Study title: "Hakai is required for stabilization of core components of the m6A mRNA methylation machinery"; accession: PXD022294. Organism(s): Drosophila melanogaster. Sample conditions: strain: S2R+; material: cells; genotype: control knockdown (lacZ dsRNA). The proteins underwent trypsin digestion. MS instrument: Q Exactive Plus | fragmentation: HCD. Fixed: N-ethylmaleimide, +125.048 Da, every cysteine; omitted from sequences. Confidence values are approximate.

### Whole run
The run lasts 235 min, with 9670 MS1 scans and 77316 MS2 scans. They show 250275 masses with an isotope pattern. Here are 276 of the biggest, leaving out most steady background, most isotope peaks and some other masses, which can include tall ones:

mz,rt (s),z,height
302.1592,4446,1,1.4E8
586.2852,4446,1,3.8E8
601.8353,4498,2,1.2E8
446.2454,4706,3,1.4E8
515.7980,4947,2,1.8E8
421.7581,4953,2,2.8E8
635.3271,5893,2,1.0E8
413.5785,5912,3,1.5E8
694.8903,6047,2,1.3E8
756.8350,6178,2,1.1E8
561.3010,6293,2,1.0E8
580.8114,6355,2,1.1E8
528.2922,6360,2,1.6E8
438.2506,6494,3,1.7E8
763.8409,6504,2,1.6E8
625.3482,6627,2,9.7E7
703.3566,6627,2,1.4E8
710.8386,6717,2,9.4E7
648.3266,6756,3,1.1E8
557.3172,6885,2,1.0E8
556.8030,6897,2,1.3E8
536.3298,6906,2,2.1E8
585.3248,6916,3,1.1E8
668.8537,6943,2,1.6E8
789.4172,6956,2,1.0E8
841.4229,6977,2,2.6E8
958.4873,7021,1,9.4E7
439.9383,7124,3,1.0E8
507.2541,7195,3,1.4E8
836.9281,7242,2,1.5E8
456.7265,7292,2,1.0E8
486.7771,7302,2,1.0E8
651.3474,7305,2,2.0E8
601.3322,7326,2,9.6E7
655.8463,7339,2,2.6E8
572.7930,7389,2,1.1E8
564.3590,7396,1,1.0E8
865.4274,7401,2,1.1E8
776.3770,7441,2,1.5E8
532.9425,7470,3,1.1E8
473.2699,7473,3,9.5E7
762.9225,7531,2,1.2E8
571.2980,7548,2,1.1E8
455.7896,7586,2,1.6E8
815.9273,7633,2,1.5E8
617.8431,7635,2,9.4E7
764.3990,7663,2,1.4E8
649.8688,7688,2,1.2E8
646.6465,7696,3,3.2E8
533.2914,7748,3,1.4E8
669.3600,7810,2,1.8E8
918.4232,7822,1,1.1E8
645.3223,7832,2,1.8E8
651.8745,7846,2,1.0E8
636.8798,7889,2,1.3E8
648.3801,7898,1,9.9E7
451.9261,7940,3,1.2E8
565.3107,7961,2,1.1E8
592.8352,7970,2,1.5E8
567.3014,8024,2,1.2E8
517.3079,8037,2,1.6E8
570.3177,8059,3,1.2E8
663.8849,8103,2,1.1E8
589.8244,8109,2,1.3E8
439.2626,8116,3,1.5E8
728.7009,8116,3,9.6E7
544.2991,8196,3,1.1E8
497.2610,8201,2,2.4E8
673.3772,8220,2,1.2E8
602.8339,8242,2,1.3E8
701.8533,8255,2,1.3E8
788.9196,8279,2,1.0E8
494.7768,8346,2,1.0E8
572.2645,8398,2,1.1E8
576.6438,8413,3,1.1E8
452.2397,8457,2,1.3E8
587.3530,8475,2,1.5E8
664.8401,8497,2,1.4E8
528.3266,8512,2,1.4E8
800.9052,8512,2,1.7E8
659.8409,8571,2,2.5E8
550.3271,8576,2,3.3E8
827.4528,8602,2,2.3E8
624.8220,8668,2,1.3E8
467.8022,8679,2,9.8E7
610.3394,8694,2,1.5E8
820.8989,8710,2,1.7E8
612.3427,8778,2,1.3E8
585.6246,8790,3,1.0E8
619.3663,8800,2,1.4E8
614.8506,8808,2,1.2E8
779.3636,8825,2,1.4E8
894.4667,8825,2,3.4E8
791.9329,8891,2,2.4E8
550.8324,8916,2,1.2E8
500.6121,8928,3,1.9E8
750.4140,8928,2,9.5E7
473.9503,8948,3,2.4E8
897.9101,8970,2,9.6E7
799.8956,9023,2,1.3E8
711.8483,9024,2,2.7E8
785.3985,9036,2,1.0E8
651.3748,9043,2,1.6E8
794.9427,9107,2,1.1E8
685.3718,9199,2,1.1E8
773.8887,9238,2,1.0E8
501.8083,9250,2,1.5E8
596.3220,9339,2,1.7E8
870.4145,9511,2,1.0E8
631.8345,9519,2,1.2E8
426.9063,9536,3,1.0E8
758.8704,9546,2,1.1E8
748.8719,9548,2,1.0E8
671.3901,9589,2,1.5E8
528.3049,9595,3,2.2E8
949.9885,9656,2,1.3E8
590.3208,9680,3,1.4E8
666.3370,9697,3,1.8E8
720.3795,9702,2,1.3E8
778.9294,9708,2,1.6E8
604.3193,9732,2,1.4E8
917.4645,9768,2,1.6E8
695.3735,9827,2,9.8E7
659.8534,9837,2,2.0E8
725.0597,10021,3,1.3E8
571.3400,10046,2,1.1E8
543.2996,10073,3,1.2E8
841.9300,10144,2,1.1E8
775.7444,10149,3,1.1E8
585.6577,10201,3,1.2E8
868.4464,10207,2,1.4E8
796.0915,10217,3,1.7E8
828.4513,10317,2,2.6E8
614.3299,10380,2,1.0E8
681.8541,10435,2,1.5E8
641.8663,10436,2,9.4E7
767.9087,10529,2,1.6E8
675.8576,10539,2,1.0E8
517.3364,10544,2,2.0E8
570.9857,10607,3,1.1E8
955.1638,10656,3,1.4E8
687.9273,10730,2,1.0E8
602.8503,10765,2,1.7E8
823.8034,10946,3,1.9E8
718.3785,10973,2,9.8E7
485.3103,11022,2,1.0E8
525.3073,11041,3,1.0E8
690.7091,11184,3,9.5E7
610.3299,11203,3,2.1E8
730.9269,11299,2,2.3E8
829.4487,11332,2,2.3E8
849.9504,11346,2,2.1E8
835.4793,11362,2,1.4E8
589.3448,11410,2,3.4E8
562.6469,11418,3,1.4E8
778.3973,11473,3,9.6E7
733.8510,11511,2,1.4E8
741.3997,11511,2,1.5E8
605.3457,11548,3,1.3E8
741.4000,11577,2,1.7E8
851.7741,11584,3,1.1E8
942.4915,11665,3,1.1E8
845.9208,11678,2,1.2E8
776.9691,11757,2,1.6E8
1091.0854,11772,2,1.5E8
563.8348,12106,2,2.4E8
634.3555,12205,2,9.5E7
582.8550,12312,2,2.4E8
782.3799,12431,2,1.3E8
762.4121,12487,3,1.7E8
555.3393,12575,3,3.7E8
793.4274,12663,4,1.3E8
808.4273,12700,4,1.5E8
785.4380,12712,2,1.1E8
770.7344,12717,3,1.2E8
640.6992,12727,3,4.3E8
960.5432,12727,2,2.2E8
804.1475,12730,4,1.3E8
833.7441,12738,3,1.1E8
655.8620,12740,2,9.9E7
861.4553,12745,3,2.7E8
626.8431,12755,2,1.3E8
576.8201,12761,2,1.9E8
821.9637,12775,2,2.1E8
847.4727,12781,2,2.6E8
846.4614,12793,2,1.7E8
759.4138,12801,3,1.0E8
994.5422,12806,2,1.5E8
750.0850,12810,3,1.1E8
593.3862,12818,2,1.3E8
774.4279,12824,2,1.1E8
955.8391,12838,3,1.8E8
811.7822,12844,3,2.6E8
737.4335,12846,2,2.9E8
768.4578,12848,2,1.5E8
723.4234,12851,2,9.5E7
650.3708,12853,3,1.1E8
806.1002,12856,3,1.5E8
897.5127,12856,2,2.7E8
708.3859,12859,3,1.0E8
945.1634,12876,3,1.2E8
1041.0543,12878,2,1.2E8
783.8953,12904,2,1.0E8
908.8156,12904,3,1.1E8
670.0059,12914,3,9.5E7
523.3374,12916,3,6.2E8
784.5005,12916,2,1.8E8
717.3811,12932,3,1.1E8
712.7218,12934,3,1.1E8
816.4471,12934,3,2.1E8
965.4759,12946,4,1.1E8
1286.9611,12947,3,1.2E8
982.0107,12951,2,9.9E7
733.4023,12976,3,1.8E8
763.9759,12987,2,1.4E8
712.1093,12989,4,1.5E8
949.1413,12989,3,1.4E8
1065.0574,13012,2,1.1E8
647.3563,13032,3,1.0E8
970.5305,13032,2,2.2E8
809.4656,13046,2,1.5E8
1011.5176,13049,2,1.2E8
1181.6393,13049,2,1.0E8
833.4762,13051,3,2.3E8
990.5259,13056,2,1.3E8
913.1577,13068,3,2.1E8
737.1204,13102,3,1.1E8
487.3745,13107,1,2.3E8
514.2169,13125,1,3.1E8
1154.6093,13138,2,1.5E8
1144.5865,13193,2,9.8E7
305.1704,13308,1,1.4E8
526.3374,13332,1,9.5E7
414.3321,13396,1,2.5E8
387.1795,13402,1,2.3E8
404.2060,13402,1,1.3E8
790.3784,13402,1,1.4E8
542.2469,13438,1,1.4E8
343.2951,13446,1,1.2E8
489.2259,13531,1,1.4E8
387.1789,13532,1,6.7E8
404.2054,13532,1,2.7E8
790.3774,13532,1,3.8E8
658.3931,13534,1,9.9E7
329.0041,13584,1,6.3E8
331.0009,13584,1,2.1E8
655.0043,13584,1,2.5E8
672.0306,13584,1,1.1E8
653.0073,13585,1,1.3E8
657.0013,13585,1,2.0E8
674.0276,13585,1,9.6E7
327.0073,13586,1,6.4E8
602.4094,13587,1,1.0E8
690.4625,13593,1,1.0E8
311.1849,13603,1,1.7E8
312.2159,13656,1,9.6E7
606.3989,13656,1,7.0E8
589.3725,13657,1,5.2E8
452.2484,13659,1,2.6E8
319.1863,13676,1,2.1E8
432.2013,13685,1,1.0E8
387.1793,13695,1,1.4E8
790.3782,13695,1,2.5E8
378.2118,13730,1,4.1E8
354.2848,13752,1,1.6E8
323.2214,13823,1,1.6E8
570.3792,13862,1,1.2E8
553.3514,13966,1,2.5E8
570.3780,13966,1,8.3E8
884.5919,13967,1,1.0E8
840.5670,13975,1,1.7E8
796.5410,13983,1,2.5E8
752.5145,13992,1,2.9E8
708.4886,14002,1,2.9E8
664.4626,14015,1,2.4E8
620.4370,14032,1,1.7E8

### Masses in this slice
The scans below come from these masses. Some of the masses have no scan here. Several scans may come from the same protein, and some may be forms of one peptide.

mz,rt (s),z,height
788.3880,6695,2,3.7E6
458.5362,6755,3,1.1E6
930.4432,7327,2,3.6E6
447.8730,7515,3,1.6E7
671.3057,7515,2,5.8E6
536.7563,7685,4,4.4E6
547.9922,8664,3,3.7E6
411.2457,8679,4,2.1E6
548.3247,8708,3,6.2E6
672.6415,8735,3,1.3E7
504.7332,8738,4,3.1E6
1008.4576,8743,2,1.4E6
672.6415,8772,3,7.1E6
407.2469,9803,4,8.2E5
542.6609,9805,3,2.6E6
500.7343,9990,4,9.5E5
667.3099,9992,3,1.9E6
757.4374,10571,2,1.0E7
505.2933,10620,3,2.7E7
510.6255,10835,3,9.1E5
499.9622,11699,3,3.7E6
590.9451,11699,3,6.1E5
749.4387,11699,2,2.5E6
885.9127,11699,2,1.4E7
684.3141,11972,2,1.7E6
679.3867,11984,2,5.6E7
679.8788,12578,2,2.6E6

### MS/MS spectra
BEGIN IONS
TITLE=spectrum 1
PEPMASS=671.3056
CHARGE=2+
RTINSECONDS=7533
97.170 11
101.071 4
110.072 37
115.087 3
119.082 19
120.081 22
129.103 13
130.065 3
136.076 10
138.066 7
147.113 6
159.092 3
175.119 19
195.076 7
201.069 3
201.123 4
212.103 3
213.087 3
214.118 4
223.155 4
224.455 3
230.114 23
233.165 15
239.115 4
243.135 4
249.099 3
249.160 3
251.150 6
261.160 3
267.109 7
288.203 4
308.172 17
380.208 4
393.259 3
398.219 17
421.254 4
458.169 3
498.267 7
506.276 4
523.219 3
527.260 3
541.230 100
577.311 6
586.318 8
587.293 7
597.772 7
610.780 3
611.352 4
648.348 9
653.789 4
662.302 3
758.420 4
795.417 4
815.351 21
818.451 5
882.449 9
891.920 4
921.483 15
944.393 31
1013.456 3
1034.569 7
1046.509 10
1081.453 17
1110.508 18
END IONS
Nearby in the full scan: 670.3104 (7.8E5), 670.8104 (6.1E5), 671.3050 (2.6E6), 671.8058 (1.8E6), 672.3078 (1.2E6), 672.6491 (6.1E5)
Shortlist: {"FLHECPWER": "99%"}
From: Pyruvate carboxylase (Pcb, Q0E9E2)
Labelled peaks: 541.230 (y7^2+), 110.072 (Imm-H), 944.393 (y6), 120.081 (Imm-F), 815.351 (y5), 175.119 (y1), 398.219 (b3), 1081.453 (y7), 233.165 (a2), 587.293 (y4), 597.772 (y8^2+), 267.109 (int. HE), 251.150 (int. LH), 239.115 (int. HE-CO), 223.155 (int. LH-CO), 380.208 (b3-H2O), 527.260 (b4), 261.160 (b2), 159.092 (Imm-W), 249.099 (int. HE-H2O), 662.302 (precursor-H2O^2+)

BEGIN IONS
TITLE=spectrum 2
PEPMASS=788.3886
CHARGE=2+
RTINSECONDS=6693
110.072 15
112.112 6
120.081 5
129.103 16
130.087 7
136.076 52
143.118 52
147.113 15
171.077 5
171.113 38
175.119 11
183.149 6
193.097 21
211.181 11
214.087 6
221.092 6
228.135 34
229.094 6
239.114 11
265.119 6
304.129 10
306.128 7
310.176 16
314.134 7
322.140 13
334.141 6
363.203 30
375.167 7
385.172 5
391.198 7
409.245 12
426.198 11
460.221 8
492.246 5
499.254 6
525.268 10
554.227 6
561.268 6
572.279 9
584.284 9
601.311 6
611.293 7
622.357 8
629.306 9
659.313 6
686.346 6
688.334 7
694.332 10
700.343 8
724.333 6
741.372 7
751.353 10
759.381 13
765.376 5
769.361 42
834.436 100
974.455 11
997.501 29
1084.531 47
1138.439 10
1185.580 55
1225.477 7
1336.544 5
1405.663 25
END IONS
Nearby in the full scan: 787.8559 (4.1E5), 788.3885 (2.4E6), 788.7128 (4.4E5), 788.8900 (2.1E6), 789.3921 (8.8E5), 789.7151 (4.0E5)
Shortlist: {"AVGYTSYPDNVVYK": "99%"}
From: Pyruvate carboxylase (Pcb, Q0E9E2)
Labelled peaks: 834.436 (y7), 1185.580 (y10), 136.076 (Imm-Y), 143.118 (a2), 1084.531 (y9), 171.113 (b2), 228.135 (b3), 363.203 (a4), 997.501 (y8), 1405.663 (y12), 193.097 (int. GY-CO), 129.103 (y1-H2O), 310.176 (y2), 147.113 (y1), 322.140 (int. GYT), 409.245 (y3), 426.198 (int. PDNV), 304.129 (int. GYT-H2O), 525.268 (int. PDNVV), 694.332 (y12-H2O^2+), 584.284 (y10-H2O^2+), 622.357 (y5), 688.334 (int. PDNVVY), 130.087 (y1-NH3), 391.198 (b4), 265.119 (int. YT), 221.092 (int. GY), 499.254 (y8^2+), 561.268 (b6-H2O), 724.333 (b7-H2O), 492.246 (b5)

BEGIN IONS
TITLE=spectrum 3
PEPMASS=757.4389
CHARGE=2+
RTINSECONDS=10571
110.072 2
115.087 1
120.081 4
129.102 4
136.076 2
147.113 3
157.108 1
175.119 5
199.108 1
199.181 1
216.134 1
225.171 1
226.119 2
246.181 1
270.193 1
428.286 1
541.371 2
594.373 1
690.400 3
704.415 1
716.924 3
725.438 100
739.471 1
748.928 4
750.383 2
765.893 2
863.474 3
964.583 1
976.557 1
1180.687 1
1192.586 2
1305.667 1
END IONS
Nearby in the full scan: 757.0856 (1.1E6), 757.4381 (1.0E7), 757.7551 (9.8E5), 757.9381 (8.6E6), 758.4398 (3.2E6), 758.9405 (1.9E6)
Shortlist: {"RIPNIPFQM[Oxidation]LLR": "90%"}
From: Pyruvate carboxylase (Pcb, Q0E9E2)
Labelled peaks: 725.438 (precursor-CH4SO^2+), 175.119 (y1), 748.928 (precursor-NH3^2+), 120.081 (Imm-F), 594.373 (b5), 1180.687 (y10-CH4SO), 157.108 (y1-H2O), 270.193 (b2)

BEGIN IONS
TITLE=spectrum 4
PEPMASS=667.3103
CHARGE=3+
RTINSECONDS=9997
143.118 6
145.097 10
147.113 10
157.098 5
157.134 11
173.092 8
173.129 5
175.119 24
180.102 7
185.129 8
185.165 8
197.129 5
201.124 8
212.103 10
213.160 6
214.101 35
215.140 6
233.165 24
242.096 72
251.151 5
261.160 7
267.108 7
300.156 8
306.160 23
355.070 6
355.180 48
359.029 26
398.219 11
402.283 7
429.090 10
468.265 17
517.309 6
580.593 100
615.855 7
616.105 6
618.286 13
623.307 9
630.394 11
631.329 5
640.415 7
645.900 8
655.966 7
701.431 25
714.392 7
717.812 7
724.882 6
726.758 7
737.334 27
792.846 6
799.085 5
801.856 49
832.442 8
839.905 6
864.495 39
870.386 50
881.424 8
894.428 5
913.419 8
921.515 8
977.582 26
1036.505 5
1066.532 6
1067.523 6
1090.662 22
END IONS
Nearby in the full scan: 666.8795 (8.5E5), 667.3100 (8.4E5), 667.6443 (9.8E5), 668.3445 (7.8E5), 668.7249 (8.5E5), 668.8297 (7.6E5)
Compared with scan 1, the neutral mass is about 658.31 Da heavier. The peaks in common include scan 1's b2, b3 and y1. Moved by the same mass, divided by the ion's charge: that scan's y7^2+ to 870.386 (y12^2+ here).
Shortlist: {"FLHECPWERLEEMR": "90%"}
From: Pyruvate carboxylase (Pcb, Q0E9E2)
Labelled peaks: 580.593 (y12^3+), 870.386 (y12^2+), 801.856 (y11^2+), 737.334 (y10^2+), 233.165 (a2), 175.119 (y1), 306.160 (y2), 618.286 (y13^3+), 398.219 (b3), 623.307 (y9^2+), 261.160 (b2), 792.846 (y11-H2O^2+)

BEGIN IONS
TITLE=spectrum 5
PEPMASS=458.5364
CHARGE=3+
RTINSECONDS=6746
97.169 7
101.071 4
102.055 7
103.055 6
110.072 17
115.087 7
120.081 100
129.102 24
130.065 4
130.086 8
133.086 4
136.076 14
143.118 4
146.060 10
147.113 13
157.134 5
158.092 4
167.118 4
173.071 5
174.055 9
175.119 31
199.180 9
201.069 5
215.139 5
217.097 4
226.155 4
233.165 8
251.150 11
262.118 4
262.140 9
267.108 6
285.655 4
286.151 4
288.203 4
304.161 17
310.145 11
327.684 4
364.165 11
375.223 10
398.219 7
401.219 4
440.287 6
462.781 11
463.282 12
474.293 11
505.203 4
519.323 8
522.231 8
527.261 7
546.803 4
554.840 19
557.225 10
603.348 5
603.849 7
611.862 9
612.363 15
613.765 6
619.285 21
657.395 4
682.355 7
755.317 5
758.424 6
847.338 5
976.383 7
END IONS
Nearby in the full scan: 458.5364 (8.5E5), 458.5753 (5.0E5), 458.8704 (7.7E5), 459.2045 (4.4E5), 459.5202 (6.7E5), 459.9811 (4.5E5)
Relative to scan 1, this peptide measures about 31.99 Da heavier. The peaks in common include scan 1's b3, b4 and y1. Moved by the same mass, divided by the ion's charge: that scan's y4 to 619.285, y5 to 847.338, y6 to 976.383, y7^2+ to 557.225, y8^2+ to 613.765.
Shortlist: {"FLHECPW[Dioxidation]ER": "90%"}
From: Pyruvate carboxylase (Pcb, Q0E9E2)
Labelled peaks: 120.081 (Imm-F), 175.119 (y1), 619.285 (y4), 304.161 (y2), 110.072 (Imm-H), 251.150 (int. LH), 310.145 (y4^2+), 557.225 (y7^2+), 233.165 (a2), 522.231 (y3), 102.055 (Imm-E), 976.383 (y6), 398.219 (b3), 527.261 (b4), 267.108 (int. HE), 613.765 (y8^2+), 755.317 (b5), 847.338 (y5), 286.151 (y2-H2O), 505.203 (y3-NH3), 158.092 (y1-NH3)

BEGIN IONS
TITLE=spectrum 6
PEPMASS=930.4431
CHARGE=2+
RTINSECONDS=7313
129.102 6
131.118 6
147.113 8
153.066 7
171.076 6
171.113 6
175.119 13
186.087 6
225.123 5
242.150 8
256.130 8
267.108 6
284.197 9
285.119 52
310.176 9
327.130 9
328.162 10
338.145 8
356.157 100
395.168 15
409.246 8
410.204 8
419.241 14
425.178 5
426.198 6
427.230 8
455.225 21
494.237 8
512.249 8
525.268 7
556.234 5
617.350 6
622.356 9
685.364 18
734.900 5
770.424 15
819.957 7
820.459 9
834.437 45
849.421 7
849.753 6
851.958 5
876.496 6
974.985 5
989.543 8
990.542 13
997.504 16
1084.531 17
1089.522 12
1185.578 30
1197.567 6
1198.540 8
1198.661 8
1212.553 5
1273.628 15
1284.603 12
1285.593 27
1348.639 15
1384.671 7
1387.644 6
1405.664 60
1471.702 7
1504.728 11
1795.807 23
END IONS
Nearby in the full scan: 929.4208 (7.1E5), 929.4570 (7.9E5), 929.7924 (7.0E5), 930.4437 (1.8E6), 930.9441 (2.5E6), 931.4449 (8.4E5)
Against scan 2, the neutral mass is about 284.11 Da heavier. Recurring here: scan 2's y2, y3, y5, y7, y8, y9, y10 and y12. Moved by the same mass: scan 2's b2 to 455.225 (b5 here), b3 to 512.249 (b6 here).
Shortlist: {"[Acetyl]-GANAVGYTSYPDNVVYK": "70%"}
From: Pyruvate carboxylase (Pcb, Q0E9E2), if the peptide is right
Labelled peaks: 356.157 (b4), 1405.664 (y12), 285.119 (b3), 834.437 (y7), 1185.578 (y10), 455.225 (b5), 1084.531 (y9), 997.504 (y8), 1348.639 (y11), 1504.728 (y13), 328.162 (a4), 310.176 (y2), 622.356 (y5), 327.130 (int. PDN), 147.113 (y1), 338.145 (b4-H2O), 409.246 (y3), 512.249 (b6), 427.230 (a5), 494.237 (b6-H2O), 525.268 (int. PDNVV), 153.066 (b2-H2O), 171.076 (b2), 171.113 (int. AV), 267.108 (b3-H2O), 1387.644 (y12-H2O), 129.102 (y1-H2O), 186.087 (int. AN), 426.198 (int. PDNV)

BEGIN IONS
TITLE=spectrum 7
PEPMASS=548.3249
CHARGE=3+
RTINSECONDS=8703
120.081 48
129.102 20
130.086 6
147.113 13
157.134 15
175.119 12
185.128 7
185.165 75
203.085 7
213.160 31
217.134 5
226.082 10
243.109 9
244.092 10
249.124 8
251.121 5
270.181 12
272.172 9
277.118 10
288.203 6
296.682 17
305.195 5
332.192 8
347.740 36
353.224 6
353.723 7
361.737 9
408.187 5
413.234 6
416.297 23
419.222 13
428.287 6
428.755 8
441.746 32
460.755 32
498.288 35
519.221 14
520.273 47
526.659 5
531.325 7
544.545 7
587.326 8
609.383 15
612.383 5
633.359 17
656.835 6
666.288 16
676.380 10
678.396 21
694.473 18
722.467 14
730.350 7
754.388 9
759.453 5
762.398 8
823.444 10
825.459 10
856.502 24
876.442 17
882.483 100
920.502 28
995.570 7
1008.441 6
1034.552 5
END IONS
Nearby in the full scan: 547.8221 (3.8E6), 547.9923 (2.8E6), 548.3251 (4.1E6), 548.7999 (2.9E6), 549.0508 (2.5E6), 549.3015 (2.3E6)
Shortlist: {"KRIPNIPFQM[Oxidation]LLR at M+1": "99%"}
From: Pyruvate carboxylase (Pcb, Q0E9E2)
Labelled peaks: 120.081 (Imm-F), 460.755 (y7^2+), 920.502 (y7), 856.502 (y7-CH4SO), 694.473 (a6), 296.682 (b5-NH3^2+), 609.383 (b5), 722.467 (b6), 175.119 (y1), 676.380 (y5), 823.444 (y6), 361.737 (b6^2+), 428.755 (y7-CH4SO^2+), 353.723 (b6-NH3^2+ M+1), 353.224 (b6-NH3^2+), 288.203 (y2), 305.195 (b5^2+), 612.383 (y5-CH4SO), 759.453 (y6-CH4SO), 526.659 (precursor-CH4SO^3+)

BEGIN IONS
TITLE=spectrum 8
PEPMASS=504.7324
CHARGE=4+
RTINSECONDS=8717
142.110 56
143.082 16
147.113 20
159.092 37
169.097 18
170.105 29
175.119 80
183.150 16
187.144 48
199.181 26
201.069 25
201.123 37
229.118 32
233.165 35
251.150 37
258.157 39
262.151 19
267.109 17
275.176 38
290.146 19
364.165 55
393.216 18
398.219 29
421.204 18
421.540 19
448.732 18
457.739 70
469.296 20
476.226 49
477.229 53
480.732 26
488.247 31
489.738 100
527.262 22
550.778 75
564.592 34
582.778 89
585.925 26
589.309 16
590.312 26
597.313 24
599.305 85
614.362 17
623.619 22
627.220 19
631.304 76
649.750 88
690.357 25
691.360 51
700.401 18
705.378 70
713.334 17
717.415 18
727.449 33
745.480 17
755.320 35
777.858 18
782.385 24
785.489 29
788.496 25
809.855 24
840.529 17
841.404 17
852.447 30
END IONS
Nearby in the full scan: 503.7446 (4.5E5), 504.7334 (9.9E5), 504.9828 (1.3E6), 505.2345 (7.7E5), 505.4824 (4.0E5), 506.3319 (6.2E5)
Relative to scan 4, this peptide measures about 15.99 Da heavier. Shared peaks include scan 4's b3 and y1. Shifted by that mass, divided by the ion's charge: scan 4's y9^2+ to 631.304, y11^2+ to 809.855, y12^3+ to 585.925, y13^3+ to 623.619.
Shortlist: {"FLHECPWERLEEM[Oxidation]R": "99%"}
From: Pyruvate carboxylase (Pcb, Q0E9E2)
Labelled peaks: 489.738 (y7^2+), 582.778 (y8^2+), 599.305 (y9-CH4SO^2+), 175.119 (y1), 631.304 (y9^2+), 550.778 (y8-CH4SO^2+), 457.739 (y7-CH4SO^2+), 258.157 (y2-CH4SO), 159.092 (Imm-W), 755.320 (b5), 233.165 (a2), 398.219 (b3), 480.732 (y7-H2O^2+), 585.925 (y12^3+), 809.855 (y11^2+), 623.619 (y13^3+), 527.262 (b4), 421.540 (y9^3+ M+1), 777.858 (y11-CH4SO^2+), 421.204 (y9^3+)

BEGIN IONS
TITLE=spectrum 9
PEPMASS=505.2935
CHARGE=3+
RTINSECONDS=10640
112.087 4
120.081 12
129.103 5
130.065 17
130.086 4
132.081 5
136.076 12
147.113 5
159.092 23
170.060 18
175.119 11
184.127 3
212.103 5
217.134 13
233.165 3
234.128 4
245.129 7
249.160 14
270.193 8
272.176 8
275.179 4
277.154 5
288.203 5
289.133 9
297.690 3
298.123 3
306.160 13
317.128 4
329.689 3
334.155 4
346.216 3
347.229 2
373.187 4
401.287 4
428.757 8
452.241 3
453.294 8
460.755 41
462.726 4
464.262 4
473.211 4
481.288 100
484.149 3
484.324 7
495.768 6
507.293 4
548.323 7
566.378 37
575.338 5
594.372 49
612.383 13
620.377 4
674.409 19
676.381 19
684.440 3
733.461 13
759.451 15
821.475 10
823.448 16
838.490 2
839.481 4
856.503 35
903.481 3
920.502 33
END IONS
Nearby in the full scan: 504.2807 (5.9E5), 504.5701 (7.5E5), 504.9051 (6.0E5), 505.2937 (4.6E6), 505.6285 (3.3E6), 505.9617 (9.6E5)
The same neutral mass as scan 3, at another charge. Recurring here: that scan's b2, b5 and y1.
Shortlist: {"RIPNIPFQM[Oxidation]LLR": "99%"}
From: Pyruvate carboxylase (Pcb, Q0E9E2)
Labelled peaks: 481.288 (b4), 594.372 (b5), 460.755 (y7^2+), 566.378 (a5), 856.503 (y7-CH4SO), 920.502 (y7), 676.381 (y5), 823.448 (y6), 759.451 (y6-CH4SO), 612.383 (y5-CH4SO), 217.134 (int. PF-CO), 120.081 (Imm-F), 175.119 (y1), 821.475 (b7-NH3), 453.294 (a4), 270.193 (b2), 428.757 (y7-CH4SO^2+), 548.323 (y4), 484.324 (y4-CH4SO), 245.129 (int. PF), 212.103 (int. PN), 288.203 (y2), 373.187 (int. PFQ), 401.287 (y3), 464.262 (b4-NH3), 112.087 (Imm-R-NH3), 184.127 (b3^2+), 452.241 (y7-NH3^2+), 297.690 (b5^2+), 346.216 (b6^2+), 903.481 (y7-NH3), 838.490 (b7)

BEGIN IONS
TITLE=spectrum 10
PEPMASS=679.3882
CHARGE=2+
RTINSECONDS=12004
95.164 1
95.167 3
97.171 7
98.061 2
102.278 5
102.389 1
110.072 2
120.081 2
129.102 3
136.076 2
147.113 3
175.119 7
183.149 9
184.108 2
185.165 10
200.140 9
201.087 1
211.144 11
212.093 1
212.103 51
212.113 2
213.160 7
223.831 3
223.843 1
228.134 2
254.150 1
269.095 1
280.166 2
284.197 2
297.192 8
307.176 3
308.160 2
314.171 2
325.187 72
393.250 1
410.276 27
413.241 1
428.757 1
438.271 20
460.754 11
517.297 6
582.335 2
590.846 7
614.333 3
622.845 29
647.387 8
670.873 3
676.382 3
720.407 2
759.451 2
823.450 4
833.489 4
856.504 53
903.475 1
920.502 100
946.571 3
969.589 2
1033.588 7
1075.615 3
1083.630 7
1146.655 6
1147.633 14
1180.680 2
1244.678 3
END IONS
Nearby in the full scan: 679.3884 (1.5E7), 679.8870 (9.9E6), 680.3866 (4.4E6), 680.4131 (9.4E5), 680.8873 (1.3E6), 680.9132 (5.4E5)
Against scan 9, the neutral mass is about 156.10 Da lighter. Recurring here: that scan's y1, y5, y6, y7 and y7^2+. Moved by the same mass: that scan's b4 to 325.187 (b3 here), b5 to 438.271 (b4 here).
Shortlist: {"IPNIPFQM[Oxidation]LLR": "99%"}
From: Pyruvate carboxylase (Pcb, Q0E9E2)
Labelled peaks: 920.502 (y7), 325.187 (b3), 856.504 (y7-CH4SO), 212.103 (int. PN), 622.845 (y10^2+), 410.276 (a4), 438.271 (b4), 1147.633 (y9), 460.754 (y7^2+), 211.144 (b2), 200.140 (int. NI-CO), 183.149 (a2), 297.192 (a3), 647.387 (precursor-CH4SO^2+), 590.846 (y10-CH4SO^2+), 1033.588 (y8), 175.119 (y1), 1083.630 (y9-CH4SO), 517.297 (y8^2+), 823.450 (y6), 676.382 (y5), 670.873 (precursor-NH3^2+), 1244.678 (y10), 614.333 (y10-NH3^2+), 307.176 (b3-H2O), 228.134 (int. NI), 1180.680 (y10-CH4SO), 120.081 (Imm-F), 184.108 (int. PN-CO), 308.160 (b3-NH3), 759.451 (y6-CH4SO), 969.589 (y8-CH4SO), 903.475 (y7-NH3), 428.757 (y7-CH4SO^2+)

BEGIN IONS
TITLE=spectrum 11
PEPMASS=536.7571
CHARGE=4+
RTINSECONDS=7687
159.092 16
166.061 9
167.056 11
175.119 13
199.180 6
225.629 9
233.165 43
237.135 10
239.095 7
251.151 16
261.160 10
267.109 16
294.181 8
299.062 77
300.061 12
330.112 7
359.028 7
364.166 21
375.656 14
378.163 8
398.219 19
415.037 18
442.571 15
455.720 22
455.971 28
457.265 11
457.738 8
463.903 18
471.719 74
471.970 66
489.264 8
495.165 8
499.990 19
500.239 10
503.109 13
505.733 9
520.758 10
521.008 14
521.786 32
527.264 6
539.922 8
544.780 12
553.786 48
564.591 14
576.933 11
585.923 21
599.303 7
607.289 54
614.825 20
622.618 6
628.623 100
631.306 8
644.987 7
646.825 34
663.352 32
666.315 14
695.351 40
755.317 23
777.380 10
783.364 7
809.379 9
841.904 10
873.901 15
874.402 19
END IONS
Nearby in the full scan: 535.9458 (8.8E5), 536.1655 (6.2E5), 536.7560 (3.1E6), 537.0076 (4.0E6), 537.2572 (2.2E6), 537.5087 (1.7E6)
Relative to scan 8, this peptide measures about 128.10 Da heavier. Recurring here: that scan's b3, b4 and b5. Shifted by that mass, divided by the ion's charge: that scan's y7^2+ to 553.786 (y8^2+ here), y8^2+ to 646.825 (y9^2+ here), y9^2+ to 695.351 (y10^2+ here), y9^3+ to 463.903 (y10^3+ here), y11^2+ to 873.901 (y12^2+ here).
Shortlist: {"FLHECPWERLEEM[Oxidation]RK": "99%"}
From: Pyruvate carboxylase (Pcb, Q0E9E2)
Labelled peaks: 628.623 (y13^3+), 471.719 (y13^4+), 471.970 (y13^4+ M+1), 553.786 (y8^2+), 233.165 (a2), 695.351 (y10^2+), 646.825 (y9^2+), 663.352 (y10-CH4SO^2+), 521.786 (y8-CH4SO^2+), 755.317 (b5), 614.825 (y9-CH4SO^2+), 398.219 (b3), 874.402 (y12^2+ M+1), 499.990 (y14^4+), 463.903 (y10^3+), 159.092 (Imm-W), 873.901 (y12^2+), 521.008 (precursor-CH4SO^4+ M+1), 666.315 (y14^3+), 544.780 (y8-H2O^2+), 457.265 (y7-CH4SO^2+), 777.380 (y11-CH4SO^2+), 261.160 (b2), 520.758 (precursor-CH4SO^4+), 841.904 (y12-CH4SO^2+), 500.239 (y14^4+ M+1), 225.629 (y3^2+), 809.379 (y11^2+), 539.922 (y11^3+), 378.163 (b5^2+), 495.165 (int. HEC), 489.264 (y7^2+), 783.364 (b11^2+), 527.264 (b4)

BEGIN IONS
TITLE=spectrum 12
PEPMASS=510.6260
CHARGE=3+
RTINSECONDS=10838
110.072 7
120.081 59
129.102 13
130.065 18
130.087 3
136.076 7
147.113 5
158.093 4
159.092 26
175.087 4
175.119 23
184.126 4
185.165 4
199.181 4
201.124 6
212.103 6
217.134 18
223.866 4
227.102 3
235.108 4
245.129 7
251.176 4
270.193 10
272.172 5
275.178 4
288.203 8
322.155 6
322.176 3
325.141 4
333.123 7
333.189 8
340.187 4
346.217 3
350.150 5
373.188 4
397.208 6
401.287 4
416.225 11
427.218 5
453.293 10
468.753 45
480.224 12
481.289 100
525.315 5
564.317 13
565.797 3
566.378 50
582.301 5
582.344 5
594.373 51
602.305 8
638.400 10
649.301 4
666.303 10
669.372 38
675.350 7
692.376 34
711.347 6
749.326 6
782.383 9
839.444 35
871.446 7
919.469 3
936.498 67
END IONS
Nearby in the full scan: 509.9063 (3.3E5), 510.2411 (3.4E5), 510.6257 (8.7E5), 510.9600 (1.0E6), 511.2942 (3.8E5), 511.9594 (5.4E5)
Against scan 3, this peptide measures about 15.99 Da heavier. Shared peaks include scan 3's b2, b5 and y1.
Shortlist: {"RIPNIPFQM[Dioxidation]LLR": "90%"}
From: Pyruvate carboxylase (Pcb, Q0E9E2)
Labelled peaks: 481.289 (b4), 936.498 (y7), 120.081 (Imm-F), 594.373 (b5), 566.378 (a5), 468.753 (y7^2+), 669.372 (b11-H2O^2+), 839.444 (y6), 692.376 (y5), 175.119 (y1), 217.134 (int. PF-CO), 564.317 (y4), 453.293 (a4), 270.193 (b2), 288.203 (y2), 245.129 (int. PF), 675.350 (y5-NH3), 212.103 (int. PN), 401.287 (y3), 373.188 (int. PFQ), 649.301 (int. PFQM[Dioxidation]L), 184.126 (b3^2+), 158.093 (y1-NH3), 919.469 (y7-NH3), 346.217 (b6^2+)

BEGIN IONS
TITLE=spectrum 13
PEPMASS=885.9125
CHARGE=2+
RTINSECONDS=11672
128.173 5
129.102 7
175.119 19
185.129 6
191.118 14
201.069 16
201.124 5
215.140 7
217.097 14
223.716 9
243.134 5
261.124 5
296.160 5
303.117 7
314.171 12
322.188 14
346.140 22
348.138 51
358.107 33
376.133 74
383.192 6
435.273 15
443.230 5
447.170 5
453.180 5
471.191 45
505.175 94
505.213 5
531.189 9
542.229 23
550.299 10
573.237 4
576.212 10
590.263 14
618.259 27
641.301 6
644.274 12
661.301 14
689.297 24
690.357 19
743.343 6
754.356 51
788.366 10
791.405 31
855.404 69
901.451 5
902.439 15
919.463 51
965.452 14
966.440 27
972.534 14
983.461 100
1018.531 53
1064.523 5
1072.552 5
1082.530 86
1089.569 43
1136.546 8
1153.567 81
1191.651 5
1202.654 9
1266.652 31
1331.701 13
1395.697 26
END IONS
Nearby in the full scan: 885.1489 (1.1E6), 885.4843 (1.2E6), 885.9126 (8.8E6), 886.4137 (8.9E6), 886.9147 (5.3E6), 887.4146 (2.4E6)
Shortlist: {"FCELAVQTGM[Oxidation]DIFR": "99%"}
From: Pyruvate carboxylase (Pcb, Q0E9E2)
Labelled peaks: 983.461 (y8), 505.175 (b3), 1082.530 (y9), 1153.567 (y10), 376.133 (b2), 855.404 (y7), 1018.531 (y9-CH4SO), 919.463 (y8-CH4SO), 348.138 (a2), 754.356 (y6), 471.191 (int. CEL), 1089.569 (y10-CH4SO), 358.107 (int. CE), 791.405 (y7-CH4SO), 1266.652 (y11), 618.259 (b4), 966.440 (y8-NH3), 1395.697 (y12), 689.297 (b5), 542.229 (int. CELA), 690.357 (y6-CH4SO), 175.119 (y1), 435.273 (y3), 322.188 (y2), 965.452 (y8-H2O), 590.263 (a4), 661.301 (a5), 1331.701 (y12-CH4SO), 314.171 (int. ELA), 550.299 (y4), 788.366 (b6), 1202.654 (y11-CH4SO), 1136.546 (y10-NH3), 215.140 (int. EL-CO), 185.129 (int. LA), 243.134 (int. EL), 296.160 (int. ELA-H2O), 453.180 (int. CEL-H2O), 1064.523 (y9-H2O)

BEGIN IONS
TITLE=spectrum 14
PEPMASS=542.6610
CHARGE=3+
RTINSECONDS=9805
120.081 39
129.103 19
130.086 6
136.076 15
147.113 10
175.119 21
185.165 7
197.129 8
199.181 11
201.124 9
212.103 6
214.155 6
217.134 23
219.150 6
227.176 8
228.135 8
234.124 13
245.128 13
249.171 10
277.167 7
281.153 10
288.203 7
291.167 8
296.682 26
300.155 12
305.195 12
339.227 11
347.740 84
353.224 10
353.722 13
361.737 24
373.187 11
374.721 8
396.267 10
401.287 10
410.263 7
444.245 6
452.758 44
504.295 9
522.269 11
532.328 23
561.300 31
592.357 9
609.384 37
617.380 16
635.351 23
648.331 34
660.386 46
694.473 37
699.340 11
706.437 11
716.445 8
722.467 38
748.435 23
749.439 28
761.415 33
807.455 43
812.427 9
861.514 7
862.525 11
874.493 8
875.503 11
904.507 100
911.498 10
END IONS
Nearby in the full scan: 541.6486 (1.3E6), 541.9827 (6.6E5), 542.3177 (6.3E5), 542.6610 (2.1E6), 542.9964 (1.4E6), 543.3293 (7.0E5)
Against scan 12, the neutral mass is about 96.10 Da heavier. Recurring here: that scan's y1, y2 and y3.
Shortlist: {"KRIPNIPFQMLLR": "99%"}
From: Pyruvate carboxylase (Pcb, Q0E9E2)
Labelled peaks: 904.507 (y7), 660.386 (y5), 452.758 (y7^2+), 807.455 (y6), 120.081 (Imm-F), 722.467 (b6), 694.473 (a6), 609.384 (b5), 749.439 (y12^2+), 296.682 (b5-NH3^2+), 361.737 (b6^2+), 217.134 (int. PF-CO), 532.328 (y4), 175.119 (y1), 245.128 (int. PF), 305.195 (b5^2+), 373.187 (int. PFQ), 199.181 (int. LL-CO), 353.224 (b6-NH3^2+), 401.287 (y3), 592.357 (b5-NH3), 228.135 (int. NI), 227.176 (int. LL), 288.203 (y2), 410.263 (b7^2+), 212.103 (int. PN), 444.245 (y7-NH3^2+)
Apparently also in the isolation window: HSSPLLLIISPTTSR, 3+, precursor 541.31. Ions: 522.269 (b5), 561.300 (y5), 635.351 (b6), 648.331 (y6), 748.435 (b7), 761.415 (y7), 861.514 (b8)

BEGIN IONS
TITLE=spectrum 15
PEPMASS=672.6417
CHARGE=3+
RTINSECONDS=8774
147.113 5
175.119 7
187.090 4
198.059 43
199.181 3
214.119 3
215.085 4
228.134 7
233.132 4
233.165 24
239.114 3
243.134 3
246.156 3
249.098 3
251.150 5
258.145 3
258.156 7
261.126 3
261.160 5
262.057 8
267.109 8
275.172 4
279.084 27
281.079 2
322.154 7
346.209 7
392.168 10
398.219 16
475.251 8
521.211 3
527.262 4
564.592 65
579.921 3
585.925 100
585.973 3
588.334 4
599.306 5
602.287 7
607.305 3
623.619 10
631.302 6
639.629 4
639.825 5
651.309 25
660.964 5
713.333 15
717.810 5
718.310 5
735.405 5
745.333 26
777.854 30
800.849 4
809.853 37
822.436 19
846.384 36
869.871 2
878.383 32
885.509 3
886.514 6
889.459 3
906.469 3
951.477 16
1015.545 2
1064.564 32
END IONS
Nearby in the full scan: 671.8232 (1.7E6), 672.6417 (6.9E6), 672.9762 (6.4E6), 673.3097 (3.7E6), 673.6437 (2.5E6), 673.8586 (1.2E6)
Same neutral mass as scan 8, at another charge. Recurring here: scan 8's b3, b4, y1, y9^2+, y11^2+, y12^3+ and y13^3+.
Shortlist: {"FLHECPWERLEEM[Oxidation]R": "90%"}
From: Pyruvate carboxylase (Pcb, Q0E9E2)
Labelled peaks: 585.925 (y12^3+), 809.853 (y11^2+), 846.384 (y12-CH4SO^2+), 878.383 (y12^2+), 777.854 (y11-CH4SO^2+), 745.333 (y10^2+), 651.309 (precursor-CH4SO^3+), 233.165 (a2), 398.219 (b3), 713.333 (y10-CH4SO^2+), 623.619 (y13^3+), 322.154 (y2), 258.156 (y2-CH4SO), 175.119 (y1), 631.302 (y9^2+), 599.306 (y9-CH4SO^2+), 261.160 (b2), 527.262 (b4), 800.849 (y11-H2O^2+), 869.871 (y12-NH3^2+)

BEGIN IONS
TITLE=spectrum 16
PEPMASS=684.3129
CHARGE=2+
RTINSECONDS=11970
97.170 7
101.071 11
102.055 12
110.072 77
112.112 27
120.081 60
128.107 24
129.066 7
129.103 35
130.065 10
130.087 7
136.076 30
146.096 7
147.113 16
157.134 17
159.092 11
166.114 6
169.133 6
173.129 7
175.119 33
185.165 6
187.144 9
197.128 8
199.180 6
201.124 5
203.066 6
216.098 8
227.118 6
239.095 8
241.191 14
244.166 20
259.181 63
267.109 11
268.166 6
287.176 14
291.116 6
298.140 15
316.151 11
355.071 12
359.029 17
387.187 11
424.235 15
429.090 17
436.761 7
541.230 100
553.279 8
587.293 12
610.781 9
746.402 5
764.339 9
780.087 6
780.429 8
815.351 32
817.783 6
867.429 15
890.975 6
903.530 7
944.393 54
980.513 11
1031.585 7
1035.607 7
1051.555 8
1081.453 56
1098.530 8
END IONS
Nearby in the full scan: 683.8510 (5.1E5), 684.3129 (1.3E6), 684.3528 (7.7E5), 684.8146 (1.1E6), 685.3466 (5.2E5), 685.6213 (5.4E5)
Shortlist: no reliable match

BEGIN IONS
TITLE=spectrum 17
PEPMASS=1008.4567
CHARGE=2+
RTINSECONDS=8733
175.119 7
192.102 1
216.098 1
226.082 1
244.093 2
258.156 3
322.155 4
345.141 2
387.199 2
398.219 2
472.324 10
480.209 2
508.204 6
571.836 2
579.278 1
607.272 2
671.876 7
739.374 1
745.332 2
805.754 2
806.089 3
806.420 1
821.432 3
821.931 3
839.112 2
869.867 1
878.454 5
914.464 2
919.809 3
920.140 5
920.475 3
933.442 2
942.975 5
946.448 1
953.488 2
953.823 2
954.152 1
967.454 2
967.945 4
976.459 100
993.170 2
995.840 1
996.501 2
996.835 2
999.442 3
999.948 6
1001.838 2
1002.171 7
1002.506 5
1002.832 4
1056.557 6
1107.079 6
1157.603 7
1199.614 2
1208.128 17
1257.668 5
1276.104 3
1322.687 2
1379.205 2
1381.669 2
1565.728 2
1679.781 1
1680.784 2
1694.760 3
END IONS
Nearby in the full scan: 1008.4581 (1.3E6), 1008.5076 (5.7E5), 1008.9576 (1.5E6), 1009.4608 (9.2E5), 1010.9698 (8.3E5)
Same neutral mass as scan 15, in a different charge state. The peaks in common include that scan's b3, y1, y2 and y10^2+.
Shortlist: {"FLHECPWERLEEM[Oxidation]R": "90%"}
From: Pyruvate carboxylase (Pcb, Q0E9E2)
Labelled peaks: 976.459 (precursor-CH4SO^2+), 175.119 (y1), 999.948 (precursor-NH3^2+), 322.155 (y2), 258.156 (y2-CH4SO), 1694.760 (b12), 1565.728 (b11), 745.332 (y10^2+), 398.219 (b3), 387.199 (y3-CH4SO), 914.464 (y7-CH4SO), 869.867 (y12-NH3^2+)
Apparently also in the isolation window: YTNEVTTTVKENPSDAENRITADLALR, 3+, precursor 1007.84. Ions: 472.324 (y4), 508.204 (b4), 607.272 (b5), 1679.781 (b15)

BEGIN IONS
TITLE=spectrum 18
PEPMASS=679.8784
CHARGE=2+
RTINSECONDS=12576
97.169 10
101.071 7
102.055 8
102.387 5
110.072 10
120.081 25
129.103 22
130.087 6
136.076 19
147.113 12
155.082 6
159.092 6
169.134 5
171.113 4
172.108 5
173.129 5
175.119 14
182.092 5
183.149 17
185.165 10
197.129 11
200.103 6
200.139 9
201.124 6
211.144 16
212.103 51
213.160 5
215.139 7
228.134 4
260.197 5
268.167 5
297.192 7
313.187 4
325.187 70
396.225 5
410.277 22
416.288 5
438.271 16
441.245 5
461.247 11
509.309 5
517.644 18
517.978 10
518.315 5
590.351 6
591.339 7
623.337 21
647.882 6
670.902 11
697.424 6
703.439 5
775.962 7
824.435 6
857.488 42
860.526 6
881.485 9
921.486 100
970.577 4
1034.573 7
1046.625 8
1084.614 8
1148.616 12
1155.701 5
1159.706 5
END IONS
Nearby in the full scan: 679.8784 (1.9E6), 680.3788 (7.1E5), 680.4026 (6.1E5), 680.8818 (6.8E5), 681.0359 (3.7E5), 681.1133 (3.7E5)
Compared with scan 10, this peptide measures about 0.98 Da heavier. Shared peaks include scan 10's b2, b3, b4 and y1. Shifted by that mass, divided by the ion's charge: scan 10's y6 to 824.435, y7 to 921.486, y7^2+ to 461.247, y8 to 1034.573, y9 to 1148.616.
Shortlist: {"IPNIPFQ[Deamidated]M[Oxidation]LLR": "90%"}
From: Pyruvate carboxylase (Pcb, Q0E9E2)
Labelled peaks: 921.486 (y7), 325.187 (b3), 212.103 (int. PN), 857.488 (y7-CH4SO), 120.081 (Imm-F), 410.277 (a4), 623.337 (y10^2+), 183.149 (a2), 438.271 (b4), 211.144 (b2), 175.119 (y1), 1148.616 (y9), 461.247 (y7^2+), 200.139 (int. NI-CO), 1084.614 (y9-CH4SO), 1034.573 (y8), 591.339 (y10-CH4SO^2+), 297.192 (a3), 647.882 (precursor-CH4SO^2+), 824.435 (y6), 970.577 (y8-CH4SO), 228.134 (int. NI)

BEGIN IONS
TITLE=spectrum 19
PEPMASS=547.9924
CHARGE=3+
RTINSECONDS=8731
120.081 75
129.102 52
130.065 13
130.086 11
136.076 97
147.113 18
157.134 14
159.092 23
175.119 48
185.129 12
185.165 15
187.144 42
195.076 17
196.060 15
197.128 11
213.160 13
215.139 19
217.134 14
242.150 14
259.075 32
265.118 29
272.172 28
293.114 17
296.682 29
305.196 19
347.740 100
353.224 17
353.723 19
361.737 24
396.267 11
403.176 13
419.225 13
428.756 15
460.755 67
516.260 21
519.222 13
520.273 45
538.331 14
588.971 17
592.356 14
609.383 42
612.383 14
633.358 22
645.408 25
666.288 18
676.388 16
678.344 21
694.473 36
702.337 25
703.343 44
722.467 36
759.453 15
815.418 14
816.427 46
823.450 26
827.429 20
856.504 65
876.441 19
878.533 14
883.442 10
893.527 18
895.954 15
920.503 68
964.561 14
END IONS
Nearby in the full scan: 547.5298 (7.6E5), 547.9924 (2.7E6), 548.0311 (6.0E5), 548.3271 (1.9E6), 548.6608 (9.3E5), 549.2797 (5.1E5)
Against scan 14, the neutral mass is about 15.99 Da heavier. Shared peaks include scan 14's b5, b5^2+, b6, b6^2+ and y1. Shifted by that mass, divided by the ion's charge: scan 14's y5 to 676.388, y6 to 823.450, y7 to 920.503, y7^2+ to 460.755.
Shortlist: {"KRIPNIPFQM[Oxidation]LLR": "90%"}
From: Pyruvate carboxylase (Pcb, Q0E9E2)
Labelled peaks: 120.081 (Imm-F), 920.503 (y7), 460.755 (y7^2+), 856.504 (y7-CH4SO), 175.119 (y1), 609.383 (b5), 722.467 (b6), 694.473 (a6), 296.682 (b5-NH3^2+), 823.450 (y6), 361.737 (b6^2+), 305.196 (b5^2+), 353.224 (b6-NH3^2+), 676.388 (y5), 428.756 (y7-CH4SO^2+), 759.453 (y6-CH4SO), 612.383 (y5-CH4SO), 592.356 (b5-NH3)

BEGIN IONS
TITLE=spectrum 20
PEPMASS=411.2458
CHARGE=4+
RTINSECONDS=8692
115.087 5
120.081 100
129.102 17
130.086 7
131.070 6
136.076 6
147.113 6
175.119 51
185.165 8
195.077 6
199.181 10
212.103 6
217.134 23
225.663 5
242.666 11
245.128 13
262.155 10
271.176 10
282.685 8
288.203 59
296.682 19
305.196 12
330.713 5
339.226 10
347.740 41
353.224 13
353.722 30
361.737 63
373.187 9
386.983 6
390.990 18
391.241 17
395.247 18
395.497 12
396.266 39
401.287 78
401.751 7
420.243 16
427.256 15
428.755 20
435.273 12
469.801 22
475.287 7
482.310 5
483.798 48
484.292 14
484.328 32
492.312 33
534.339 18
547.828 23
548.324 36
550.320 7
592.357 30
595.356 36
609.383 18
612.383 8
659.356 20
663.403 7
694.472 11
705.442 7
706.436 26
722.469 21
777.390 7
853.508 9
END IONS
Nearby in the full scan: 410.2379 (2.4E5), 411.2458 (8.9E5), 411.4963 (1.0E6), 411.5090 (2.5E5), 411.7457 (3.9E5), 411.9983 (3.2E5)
Same neutral mass as scan 19, at another charge. Shared peaks include that scan's b5, b5^2+, b6, b6^2+ and y1.
Shortlist: {"KRIPNIPFQM[Oxidation]LLR": "99%"}
From: Pyruvate carboxylase (Pcb, Q0E9E2)
Labelled peaks: 120.081 (Imm-F), 401.287 (y3), 361.737 (b6^2+), 288.203 (y2), 175.119 (y1), 483.798 (b8^2+), 548.324 (y4), 484.328 (y4-CH4SO), 592.357 (b5-NH3), 547.828 (b9^2+), 217.134 (int. PF-CO), 722.469 (b6), 659.356 (y5-NH3), 296.682 (b5-NH3^2+), 395.247 (precursor-CH4SO^4+), 609.383 (b5), 353.224 (b6-NH3^2+), 245.128 (int. PF), 395.497 (precursor-CH4SO^4+ M+1), 305.196 (b5^2+), 694.472 (a6), 271.176 (y2-NH3), 373.187 (int. PFQ), 612.383 (y5-CH4SO), 401.751 (b7-NH3^2+), 705.442 (b6-NH3), 475.287 (b8-NH3^2+), 212.103 (int. PN)

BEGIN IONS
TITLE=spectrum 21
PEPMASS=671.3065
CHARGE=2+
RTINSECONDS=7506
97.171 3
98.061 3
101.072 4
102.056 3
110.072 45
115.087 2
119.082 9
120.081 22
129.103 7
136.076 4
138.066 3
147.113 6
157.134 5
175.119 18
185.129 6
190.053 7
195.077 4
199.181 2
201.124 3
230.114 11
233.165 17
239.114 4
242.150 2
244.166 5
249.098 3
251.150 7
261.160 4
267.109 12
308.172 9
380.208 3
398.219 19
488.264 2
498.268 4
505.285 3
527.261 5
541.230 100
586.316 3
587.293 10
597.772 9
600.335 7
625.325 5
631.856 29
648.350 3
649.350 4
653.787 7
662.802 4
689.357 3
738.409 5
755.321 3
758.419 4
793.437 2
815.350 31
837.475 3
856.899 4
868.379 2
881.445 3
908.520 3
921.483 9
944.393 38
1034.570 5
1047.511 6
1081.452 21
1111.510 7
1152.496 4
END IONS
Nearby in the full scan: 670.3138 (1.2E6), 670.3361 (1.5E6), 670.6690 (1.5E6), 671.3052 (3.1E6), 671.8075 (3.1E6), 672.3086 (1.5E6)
Same precursor as scan 1 and at about the same time. Recurring here: scan 1's b4, y1, y4, y5, y6, y7, y7^2+ and y8^2+.
Shortlist: {"FLHECPWER": "99%"}
From: Pyruvate carboxylase (Pcb, Q0E9E2)
Labelled peaks: 541.230 (y7^2+), 110.072 (Imm-H), 944.393 (y6), 815.350 (y5), 120.081 (Imm-F), 1081.452 (y7), 398.219 (b3), 175.119 (y1), 233.165 (a2), 267.109 (int. HE), 587.293 (y4), 597.772 (y8^2+), 251.150 (int. LH), 527.261 (b4), 239.114 (int. HE-CO), 261.160 (b2), 380.208 (b3-H2O), 755.321 (b5), 249.098 (int. HE-H2O), 102.056 (Imm-E)

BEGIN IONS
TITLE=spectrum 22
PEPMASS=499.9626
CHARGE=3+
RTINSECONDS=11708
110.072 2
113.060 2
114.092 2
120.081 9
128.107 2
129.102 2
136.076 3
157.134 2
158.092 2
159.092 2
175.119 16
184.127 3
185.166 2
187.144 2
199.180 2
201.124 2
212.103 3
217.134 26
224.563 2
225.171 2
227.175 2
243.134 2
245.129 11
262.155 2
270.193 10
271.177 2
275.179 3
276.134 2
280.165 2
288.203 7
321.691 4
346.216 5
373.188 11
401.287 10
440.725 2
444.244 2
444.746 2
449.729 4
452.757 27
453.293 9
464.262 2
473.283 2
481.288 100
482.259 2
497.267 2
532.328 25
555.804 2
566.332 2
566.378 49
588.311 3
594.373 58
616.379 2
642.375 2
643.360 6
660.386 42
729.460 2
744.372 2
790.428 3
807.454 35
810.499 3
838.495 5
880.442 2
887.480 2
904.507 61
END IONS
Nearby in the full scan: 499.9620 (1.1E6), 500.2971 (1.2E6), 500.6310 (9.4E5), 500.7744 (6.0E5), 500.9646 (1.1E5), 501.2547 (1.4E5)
Compared with scan 9, the neutral mass is about 15.99 Da lighter. Shared peaks include that scan's b3^2+, b4, b5, b6^2+, b7, y1, y2 and y3. Shifted by that mass, divided by the ion's charge: scan 9's y4 to 532.328, y5 to 660.386, y6 to 807.454, y7 to 904.507, y7^2+ to 452.757.
Shortlist: {"RIPNIPFQMLLR": "99%"}
From: Pyruvate carboxylase (Pcb, Q0E9E2)
Labelled peaks: 481.288 (b4), 904.507 (y7), 594.373 (b5), 566.378 (a5), 660.386 (y5), 807.454 (y6), 452.757 (y7^2+), 217.134 (int. PF-CO), 532.328 (y4), 175.119 (y1), 245.129 (int. PF), 373.188 (int. PFQ), 401.287 (y3), 270.193 (b2), 120.081 (Imm-F), 453.293 (a4), 288.203 (y2), 643.360 (y5-NH3), 838.495 (b7), 346.216 (b6^2+), 184.127 (b3^2+), 790.428 (y6-NH3), 212.103 (int. PN), 810.499 (a7), 271.177 (y2-NH3), 464.262 (b4-NH3), 887.480 (y7-NH3), 199.180 (int. LL-CO), 227.175 (int. LL), 158.092 (y1-NH3), 276.134 (int. FQ), 444.244 (y7-NH3^2+)

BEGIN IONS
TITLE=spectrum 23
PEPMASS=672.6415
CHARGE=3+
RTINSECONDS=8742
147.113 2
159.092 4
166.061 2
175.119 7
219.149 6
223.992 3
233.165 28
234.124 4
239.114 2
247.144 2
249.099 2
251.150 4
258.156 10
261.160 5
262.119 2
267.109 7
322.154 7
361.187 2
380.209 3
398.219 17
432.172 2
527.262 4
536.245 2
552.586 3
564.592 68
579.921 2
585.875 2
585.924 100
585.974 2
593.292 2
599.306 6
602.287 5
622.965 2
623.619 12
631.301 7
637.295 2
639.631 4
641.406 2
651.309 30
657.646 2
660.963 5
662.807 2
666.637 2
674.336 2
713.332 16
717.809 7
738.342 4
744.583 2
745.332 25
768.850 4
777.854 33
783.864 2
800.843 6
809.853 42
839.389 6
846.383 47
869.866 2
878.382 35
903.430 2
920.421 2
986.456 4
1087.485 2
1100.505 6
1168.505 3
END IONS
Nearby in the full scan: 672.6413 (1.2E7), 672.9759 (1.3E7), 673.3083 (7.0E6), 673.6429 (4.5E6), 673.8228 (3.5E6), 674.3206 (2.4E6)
The same precursor as scan 15. Recurring here: scan 15's y1, y2, y9^2+, y10^2+, y11^2+, y12^2+, y12^3+ and y13^3+.
Shortlist: {"FLHECPWERLEEM[Oxidation]R": "90%"}
From: Pyruvate carboxylase (Pcb, Q0E9E2)
Labelled peaks: 585.924 (y12^3+), 846.383 (y12-CH4SO^2+), 809.853 (y11^2+), 878.382 (y12^2+), 777.854 (y11-CH4SO^2+), 651.309 (precursor-CH4SO^3+), 233.165 (a2), 745.332 (y10^2+), 398.219 (b3), 713.332 (y10-CH4SO^2+), 623.619 (y13^3+), 258.156 (y2-CH4SO), 175.119 (y1), 322.154 (y2), 631.301 (y9^2+), 599.306 (y9-CH4SO^2+), 800.843 (y11-H2O^2+), 261.160 (b2), 527.262 (b4), 159.092 (Imm-W), 380.209 (b3-H2O), 666.637 (precursor-H2O^3+), 869.866 (y12-NH3^2+)

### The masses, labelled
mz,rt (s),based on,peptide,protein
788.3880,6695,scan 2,AVGYTSYPDNVVYK,Pcb
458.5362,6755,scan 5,FLHECPW[Dioxidation]ER,Pcb
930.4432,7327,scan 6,[Acetyl]-GANAVGYTSYPDNVVYK (uncertain),"Pcb, if the peptide is right"
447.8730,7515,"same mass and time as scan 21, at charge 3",FLHECPWER,Pcb
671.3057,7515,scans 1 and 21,FLHECPWER,Pcb
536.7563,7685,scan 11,FLHECPWERLEEM[Oxidation]RK,Pcb
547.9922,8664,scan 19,KRIPNIPFQM[Oxidation]LLR,Pcb
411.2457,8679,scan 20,KRIPNIPFQM[Oxidation]LLR,Pcb
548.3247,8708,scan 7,KRIPNIPFQM[Oxidation]LLR at M+1,Pcb
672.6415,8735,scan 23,FLHECPWERLEEM[Oxidation]R,Pcb
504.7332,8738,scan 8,FLHECPWERLEEM[Oxidation]R,Pcb
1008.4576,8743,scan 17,FLHECPWERLEEM[Oxidation]R,Pcb
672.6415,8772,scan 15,FLHECPWERLEEM[Oxidation]R,Pcb
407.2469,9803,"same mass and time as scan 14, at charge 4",KRIPNIPFQMLLR,Pcb
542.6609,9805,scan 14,KRIPNIPFQMLLR,Pcb
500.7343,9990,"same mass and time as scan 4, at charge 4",FLHECPWERLEEMR,Pcb
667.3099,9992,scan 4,FLHECPWERLEEMR,Pcb
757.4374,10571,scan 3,RIPNIPFQM[Oxidation]LLR,Pcb
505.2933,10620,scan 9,RIPNIPFQM[Oxidation]LLR,Pcb
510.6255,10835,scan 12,RIPNIPFQM[Dioxidation]LLR,Pcb
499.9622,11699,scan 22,RIPNIPFQMLLR,Pcb
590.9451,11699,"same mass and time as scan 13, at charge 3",FCELAVQTGM[Oxidation]DIFR,Pcb
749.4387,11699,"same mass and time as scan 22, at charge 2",RIPNIPFQMLLR,Pcb
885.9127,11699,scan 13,FCELAVQTGM[Oxidation]DIFR,Pcb
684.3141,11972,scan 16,not assigned,-
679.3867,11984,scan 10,IPNIPFQM[Oxidation]LLR,Pcb
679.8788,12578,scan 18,IPNIPFQ[Deamidated]M[Oxidation]LLR,Pcb

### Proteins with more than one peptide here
- Scans 1, 2, 3, 4, 5, 7, 8, 9, 10, 11, 12, 13, 14, 15, 17, 18, 19, 20, 21, 22 and 23: 8 peptides of Pyruvate carboxylase (Pcb, Q0E9E2). These scans cover residues 637-663 and 667-694 of its 1197 residues. Scan 6 may belong here too.